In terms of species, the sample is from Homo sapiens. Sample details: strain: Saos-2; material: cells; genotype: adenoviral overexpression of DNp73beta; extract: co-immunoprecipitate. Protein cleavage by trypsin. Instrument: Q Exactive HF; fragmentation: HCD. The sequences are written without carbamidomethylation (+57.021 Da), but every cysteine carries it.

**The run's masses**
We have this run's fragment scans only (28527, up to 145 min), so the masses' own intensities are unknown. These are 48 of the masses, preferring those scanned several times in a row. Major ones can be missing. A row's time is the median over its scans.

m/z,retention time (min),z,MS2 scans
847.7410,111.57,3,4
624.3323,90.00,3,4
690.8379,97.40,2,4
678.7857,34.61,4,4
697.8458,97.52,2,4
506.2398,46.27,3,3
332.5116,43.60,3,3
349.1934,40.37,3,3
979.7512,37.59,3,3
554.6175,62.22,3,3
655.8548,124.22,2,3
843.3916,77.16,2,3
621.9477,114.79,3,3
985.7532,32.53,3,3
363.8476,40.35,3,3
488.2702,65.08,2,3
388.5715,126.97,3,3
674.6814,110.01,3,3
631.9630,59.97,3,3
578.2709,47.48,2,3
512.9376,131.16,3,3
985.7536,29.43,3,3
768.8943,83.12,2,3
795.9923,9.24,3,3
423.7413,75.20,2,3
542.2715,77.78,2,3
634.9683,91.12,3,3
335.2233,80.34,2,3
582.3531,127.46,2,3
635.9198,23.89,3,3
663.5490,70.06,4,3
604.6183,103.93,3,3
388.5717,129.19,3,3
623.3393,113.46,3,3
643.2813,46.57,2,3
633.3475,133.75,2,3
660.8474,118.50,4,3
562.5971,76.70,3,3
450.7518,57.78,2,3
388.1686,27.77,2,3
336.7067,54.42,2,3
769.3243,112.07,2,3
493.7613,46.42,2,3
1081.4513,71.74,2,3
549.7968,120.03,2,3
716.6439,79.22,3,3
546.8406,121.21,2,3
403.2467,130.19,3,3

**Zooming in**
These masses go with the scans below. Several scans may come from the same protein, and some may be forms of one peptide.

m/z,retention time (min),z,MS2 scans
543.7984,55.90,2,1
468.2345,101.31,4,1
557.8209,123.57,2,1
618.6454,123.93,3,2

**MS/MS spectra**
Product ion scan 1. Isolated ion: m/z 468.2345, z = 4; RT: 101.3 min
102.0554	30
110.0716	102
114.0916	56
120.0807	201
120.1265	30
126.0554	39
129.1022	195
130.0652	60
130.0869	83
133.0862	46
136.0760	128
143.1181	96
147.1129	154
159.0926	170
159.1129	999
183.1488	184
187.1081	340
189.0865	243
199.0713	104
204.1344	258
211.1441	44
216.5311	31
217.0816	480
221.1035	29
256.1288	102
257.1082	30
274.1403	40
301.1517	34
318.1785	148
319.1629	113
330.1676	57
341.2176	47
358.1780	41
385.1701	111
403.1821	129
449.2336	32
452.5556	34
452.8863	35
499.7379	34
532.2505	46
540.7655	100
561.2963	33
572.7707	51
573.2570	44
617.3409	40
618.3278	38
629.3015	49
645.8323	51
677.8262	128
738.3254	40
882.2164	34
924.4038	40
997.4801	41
Proposed sequence: SVSELPIM(+15.99)HQDWLNGK
Est. probability: 99%
Assigned peaks:
159.11,a2
217.08,int SE
187.11,b2
204.13,y2
189.09,int SE-CO
129.10,y1-H2O
183.15,int LP-CO
159.09,imm(W)
147.11,y1
318.18,y3
403.18,b4
677.83,y11++
385.17,b4-H2O
199.07,int SE-H2O
110.07,imm(H)
256.13,b3-H2O
540.77,y9-CH4SO++
130.09,y1-NH3
330.17,int SEL
645.83,y11-CH4SO++
572.77,y9++
629.30,y10++
211.14,int LP
358.18,y6-NH3++
997.48,y8
617.34,y5
274.14,b3
738.33,int PIM(+15.99)HQD
301.15,y3-NH3
102.06,imm(E)

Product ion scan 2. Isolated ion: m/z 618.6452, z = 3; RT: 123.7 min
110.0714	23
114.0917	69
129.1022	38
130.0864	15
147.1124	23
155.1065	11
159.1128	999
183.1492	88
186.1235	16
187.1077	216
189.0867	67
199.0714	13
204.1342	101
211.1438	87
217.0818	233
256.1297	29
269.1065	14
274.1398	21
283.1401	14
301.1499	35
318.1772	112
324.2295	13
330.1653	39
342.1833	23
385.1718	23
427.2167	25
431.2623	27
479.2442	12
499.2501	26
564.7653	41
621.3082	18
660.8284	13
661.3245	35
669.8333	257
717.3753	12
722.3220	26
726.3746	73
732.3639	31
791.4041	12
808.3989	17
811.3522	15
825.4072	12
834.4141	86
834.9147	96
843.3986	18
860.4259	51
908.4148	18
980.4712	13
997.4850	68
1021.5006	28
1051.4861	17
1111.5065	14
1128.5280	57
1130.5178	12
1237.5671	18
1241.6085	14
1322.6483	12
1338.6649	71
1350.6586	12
Against scan 1, the neutral mass is about 16.00 Da lighter. The peaks in common include that scan's b2, b3, y1, y2, y3 and y8. Shifted by that mass, divided by the ion's charge: that scan's y9++ to 564.77, y10++ to 621.31, y11++ to 669.83.
Proposed sequence: SVSELPIMHQDWLNGK
Est. probability: 99%
Assigned peaks:
159.11,a2
669.83,y11++
217.08,int SE
187.11,b2
318.18,y3
204.13,y2
834.91,y14++ iso1
183.15,int LP-CO
211.14,int LP
834.41,y14++
726.37,y12++
1338.66,y11
997.49,y8
189.09,int SE-CO
1128.53,y9
860.43,y7
564.77,y9++
330.17,int SEL
129.10,y1-H2O
661.32,y11-NH3++
301.15,y3-NH3
732.36,y6
256.13,b3-H2O
431.26,y4
499.25,y8++
427.22,int SELP
385.17,b4-H2O
147.11,y1
342.18,int PIM
110.07,imm(H)
274.14,b3
843.40,y7-NH3
621.31,y10++
186.12,y2-H2O
130.09,y1-NH3
1241.61,y10
1111.51,y9-NH3
269.11,int MH
324.23,int LPI
660.83,y11-H2O++
199.07,int SE-H2O
479.24,int PIMH
825.41,y14-H2O++
717.38,y12-H2O++

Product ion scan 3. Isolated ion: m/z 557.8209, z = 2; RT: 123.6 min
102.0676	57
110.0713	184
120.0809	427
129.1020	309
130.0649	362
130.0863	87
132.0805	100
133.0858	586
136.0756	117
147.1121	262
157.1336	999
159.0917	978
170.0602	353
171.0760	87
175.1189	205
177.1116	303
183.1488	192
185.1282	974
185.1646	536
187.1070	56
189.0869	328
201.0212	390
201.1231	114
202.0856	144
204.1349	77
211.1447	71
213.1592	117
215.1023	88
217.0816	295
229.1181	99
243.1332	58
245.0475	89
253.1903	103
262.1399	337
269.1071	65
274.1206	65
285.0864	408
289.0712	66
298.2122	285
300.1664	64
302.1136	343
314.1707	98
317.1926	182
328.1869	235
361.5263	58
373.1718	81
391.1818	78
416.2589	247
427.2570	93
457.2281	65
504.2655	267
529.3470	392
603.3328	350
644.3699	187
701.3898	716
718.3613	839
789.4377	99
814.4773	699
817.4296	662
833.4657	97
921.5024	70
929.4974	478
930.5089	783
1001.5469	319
Proposed sequence: LALVDVLEDK
Est. probability: 50%
Alternatives: LALVDVIEDK (confidence 50%)
From: L-lactate dehydrogenase B chain (LDHB, P07195) (or a close relative)
Assigned peaks for the leading candidate:
157.13,a2
185.13,b2
718.36,y6
930.51,y8
817.43,y7
603.33,y5
262.14,y2
1001.55,y9
129.10,y1-H2O
298.21,b3
504.27,y4
147.11,y1
328.19,int LVD
314.17,int VDV
427.26,int LVDV
130.09,y1-NH3
373.17,y3-H2O
391.18,y3
457.23,int DVLE

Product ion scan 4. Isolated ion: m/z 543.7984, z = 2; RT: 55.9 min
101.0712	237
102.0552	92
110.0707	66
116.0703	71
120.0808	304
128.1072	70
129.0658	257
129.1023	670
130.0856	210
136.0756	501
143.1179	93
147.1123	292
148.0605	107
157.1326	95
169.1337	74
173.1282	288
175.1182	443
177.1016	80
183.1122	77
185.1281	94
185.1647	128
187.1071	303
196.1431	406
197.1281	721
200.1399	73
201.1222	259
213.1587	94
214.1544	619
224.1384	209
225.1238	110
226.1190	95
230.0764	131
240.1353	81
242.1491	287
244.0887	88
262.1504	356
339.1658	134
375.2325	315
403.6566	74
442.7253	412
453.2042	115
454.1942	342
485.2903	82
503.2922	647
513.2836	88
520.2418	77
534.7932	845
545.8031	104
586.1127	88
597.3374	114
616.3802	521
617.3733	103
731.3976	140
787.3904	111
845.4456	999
Proposed sequence: QINDIQLSR
Est. probability: 99%
From: Eukaryotic translation initiation factor 3 subunit I (EIF3I, Q13347)
Assigned peaks:
845.45,y7
534.79,prec-H2O++
503.29,y4
214.15,a2
616.38,y5
175.12,y1
262.15,y2
454.19,b4-NH3
375.23,y3
173.13,int LS-CO
242.15,b2
201.12,int LS
101.07,a1
224.14,b2-H2O
731.40,y6
339.17,b3-NH3
230.08,int ND
453.20,b4-H2O
225.12,b2-NH3
183.11,int LS-H2O

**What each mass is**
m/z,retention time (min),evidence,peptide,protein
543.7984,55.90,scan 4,QINDIQLSR,EIF3I
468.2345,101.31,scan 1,SVSELPIM(+15.99)HQDWLNGK,-
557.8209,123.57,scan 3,LALVDVLEDK (I or L uncertain),LDHB (or a close relative)
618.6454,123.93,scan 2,SVSELPIMHQDWLNGK,-